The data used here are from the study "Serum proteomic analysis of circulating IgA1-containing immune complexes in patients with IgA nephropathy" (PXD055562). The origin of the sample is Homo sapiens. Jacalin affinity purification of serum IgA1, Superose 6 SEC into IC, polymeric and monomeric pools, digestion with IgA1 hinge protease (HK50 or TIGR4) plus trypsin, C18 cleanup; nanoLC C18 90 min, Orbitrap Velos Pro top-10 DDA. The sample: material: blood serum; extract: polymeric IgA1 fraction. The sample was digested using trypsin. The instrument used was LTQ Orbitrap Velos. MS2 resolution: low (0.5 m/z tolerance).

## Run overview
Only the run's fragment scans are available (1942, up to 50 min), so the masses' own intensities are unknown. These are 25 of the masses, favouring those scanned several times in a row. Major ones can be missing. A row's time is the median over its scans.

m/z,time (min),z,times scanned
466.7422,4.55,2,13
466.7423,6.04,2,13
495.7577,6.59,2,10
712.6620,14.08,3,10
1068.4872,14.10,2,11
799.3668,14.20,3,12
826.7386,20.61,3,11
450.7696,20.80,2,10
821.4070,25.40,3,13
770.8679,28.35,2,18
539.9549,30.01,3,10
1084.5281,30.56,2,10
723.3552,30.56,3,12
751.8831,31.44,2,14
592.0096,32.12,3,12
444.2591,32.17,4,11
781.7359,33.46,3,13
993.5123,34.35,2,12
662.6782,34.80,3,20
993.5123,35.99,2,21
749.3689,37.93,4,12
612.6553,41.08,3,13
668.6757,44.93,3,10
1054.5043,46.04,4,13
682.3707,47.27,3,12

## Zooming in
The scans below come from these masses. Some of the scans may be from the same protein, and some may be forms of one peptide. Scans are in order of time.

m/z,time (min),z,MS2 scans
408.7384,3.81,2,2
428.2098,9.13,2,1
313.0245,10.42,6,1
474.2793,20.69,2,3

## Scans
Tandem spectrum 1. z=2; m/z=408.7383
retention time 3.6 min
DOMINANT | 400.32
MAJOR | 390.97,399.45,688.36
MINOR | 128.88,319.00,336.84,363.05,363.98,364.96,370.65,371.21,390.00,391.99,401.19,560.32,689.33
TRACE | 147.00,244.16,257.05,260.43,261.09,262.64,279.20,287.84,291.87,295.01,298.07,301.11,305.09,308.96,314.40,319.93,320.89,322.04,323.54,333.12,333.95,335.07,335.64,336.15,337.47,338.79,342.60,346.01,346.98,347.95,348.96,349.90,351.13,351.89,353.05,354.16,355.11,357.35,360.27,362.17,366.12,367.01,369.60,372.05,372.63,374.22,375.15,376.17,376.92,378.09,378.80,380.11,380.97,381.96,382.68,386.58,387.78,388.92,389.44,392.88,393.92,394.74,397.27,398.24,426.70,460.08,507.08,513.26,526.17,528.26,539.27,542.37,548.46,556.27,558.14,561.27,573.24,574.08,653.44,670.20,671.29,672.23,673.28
Interpretation: KQLGAGSR
Certainty: confident, 99%
Other contenders: none
Ions assigned: y7 688.36, y4 390.00, y7 13C 689.33, y6 560.32

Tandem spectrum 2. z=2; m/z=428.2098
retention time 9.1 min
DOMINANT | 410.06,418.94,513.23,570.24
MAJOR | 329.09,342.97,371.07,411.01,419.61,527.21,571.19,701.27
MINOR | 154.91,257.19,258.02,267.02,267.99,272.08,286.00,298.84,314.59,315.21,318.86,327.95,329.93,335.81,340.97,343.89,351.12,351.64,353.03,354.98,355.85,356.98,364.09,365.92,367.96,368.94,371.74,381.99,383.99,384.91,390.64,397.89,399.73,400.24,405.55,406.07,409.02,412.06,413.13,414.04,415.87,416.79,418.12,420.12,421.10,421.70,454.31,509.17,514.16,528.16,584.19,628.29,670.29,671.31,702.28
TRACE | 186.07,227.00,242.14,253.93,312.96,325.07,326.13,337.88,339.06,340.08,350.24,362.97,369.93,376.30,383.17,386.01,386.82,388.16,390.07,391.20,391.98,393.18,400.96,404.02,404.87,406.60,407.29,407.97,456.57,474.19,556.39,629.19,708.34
Interpretation: MNPPSGPR
Certainty: fairly confident, 90%
Other contenders: none
Ions assigned: parent-H2O++ 418.94, y5 513.23, b3 342.97, y3 329.09, b5 527.21, y5 13C 514.16, a3 315.21, y2 272.08, y5++ 257.19, b6 584.19, b5-H2O 509.17, b5 13C 528.16, b3-H2O 325.07

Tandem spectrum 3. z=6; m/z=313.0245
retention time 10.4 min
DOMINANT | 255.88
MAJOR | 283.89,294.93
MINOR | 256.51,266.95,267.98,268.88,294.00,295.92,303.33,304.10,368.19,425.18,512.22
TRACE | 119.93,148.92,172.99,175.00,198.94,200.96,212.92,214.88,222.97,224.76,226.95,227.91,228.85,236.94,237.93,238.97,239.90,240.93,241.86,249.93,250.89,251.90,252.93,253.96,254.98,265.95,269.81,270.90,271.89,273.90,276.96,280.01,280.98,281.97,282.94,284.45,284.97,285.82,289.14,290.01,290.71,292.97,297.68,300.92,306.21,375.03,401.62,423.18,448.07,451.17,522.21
Interpretation: no peptide assigned

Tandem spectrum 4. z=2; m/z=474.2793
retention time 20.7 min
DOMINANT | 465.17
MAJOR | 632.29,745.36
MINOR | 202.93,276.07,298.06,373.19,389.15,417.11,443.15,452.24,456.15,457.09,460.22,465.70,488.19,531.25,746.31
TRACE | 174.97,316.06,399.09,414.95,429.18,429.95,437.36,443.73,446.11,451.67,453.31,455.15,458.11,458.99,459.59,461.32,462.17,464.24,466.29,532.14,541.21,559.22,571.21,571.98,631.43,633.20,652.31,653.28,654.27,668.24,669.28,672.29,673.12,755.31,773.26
Interpretation: CVRTVITR
Certainty: fairly confident, 85%
Other contenders: none
Ions assigned: parent-H2O++ 465.17, y6 745.36, b4 460.22, a5 531.25, b4-NH3 443.15, y3 389.15, y6 13C 746.31, y2 276.07, b2 202.93, y6++ 373.19, y4 488.19, b6 672.29, b5 559.22, b6-H2O 654.27, b4 13C 461.32, b6 13C 673.12

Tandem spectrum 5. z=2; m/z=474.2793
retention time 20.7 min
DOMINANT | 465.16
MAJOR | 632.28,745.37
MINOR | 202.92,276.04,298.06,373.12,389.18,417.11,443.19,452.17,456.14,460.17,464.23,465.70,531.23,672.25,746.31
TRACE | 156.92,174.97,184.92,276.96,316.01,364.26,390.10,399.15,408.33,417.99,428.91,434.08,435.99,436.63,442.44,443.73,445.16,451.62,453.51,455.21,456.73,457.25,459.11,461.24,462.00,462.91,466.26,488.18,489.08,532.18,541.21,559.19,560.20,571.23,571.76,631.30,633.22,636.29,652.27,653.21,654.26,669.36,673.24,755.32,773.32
The same precursor as scan 4 and at about the same time. Shared peaks include scan 4's b4, b5, b6, y2, y3, y4, y6 and y6++.
Interpretation: CVRTVITR
Certainty: fairly confident, 85%
Other contenders: none
Ions assigned: parent-H2O++ 465.16, y6 745.37, b4 460.17, a5 531.23, b2 202.92, y6 13C 746.31, b4-NH3 443.19, y3 389.18, y2 276.04, y6++ 373.12, b6 672.25, y4 488.18, b5 559.19, b6-H2O 654.26, b4 13C 461.24, b5-H2O 541.21, b6 13C 673.24, y3 13C 390.10, y4 13C 489.08, b5 13C 560.20

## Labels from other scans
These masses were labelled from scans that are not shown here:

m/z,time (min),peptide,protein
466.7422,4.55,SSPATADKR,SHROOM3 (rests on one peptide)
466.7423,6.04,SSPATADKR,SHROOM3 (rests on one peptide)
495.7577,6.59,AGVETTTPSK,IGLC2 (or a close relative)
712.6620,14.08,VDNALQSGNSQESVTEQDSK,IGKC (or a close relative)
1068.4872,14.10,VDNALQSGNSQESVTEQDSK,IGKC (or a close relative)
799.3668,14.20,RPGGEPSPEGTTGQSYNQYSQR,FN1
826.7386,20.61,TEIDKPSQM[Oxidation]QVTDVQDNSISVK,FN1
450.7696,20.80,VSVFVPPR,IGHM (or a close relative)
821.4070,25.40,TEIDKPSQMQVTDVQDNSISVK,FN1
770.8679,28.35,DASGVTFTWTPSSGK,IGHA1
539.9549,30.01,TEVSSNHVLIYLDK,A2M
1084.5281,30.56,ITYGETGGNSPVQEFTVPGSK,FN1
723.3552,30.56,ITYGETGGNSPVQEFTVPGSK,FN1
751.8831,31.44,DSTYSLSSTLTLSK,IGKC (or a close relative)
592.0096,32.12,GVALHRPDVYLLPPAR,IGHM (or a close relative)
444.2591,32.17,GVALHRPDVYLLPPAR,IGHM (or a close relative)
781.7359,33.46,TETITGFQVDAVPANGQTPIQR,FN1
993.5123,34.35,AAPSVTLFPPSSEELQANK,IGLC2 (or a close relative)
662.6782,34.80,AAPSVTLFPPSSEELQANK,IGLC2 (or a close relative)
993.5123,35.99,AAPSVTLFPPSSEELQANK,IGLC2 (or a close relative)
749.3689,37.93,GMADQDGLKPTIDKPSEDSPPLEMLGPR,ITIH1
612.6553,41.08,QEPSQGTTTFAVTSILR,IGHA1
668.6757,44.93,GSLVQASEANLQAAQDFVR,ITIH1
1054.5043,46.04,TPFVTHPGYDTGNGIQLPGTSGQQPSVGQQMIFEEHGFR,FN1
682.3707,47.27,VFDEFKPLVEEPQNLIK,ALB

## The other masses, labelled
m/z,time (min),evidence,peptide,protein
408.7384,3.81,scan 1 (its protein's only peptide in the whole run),KQLGAGSR,PLGLA (or a close relative) (rests on one peptide)
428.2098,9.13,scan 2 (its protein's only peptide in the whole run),MNPPSGPR,OPN4 (rests on one peptide)
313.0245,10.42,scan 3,unassigned,-
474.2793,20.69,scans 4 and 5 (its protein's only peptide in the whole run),CVRTVITR,STAB2 (rests on one peptide)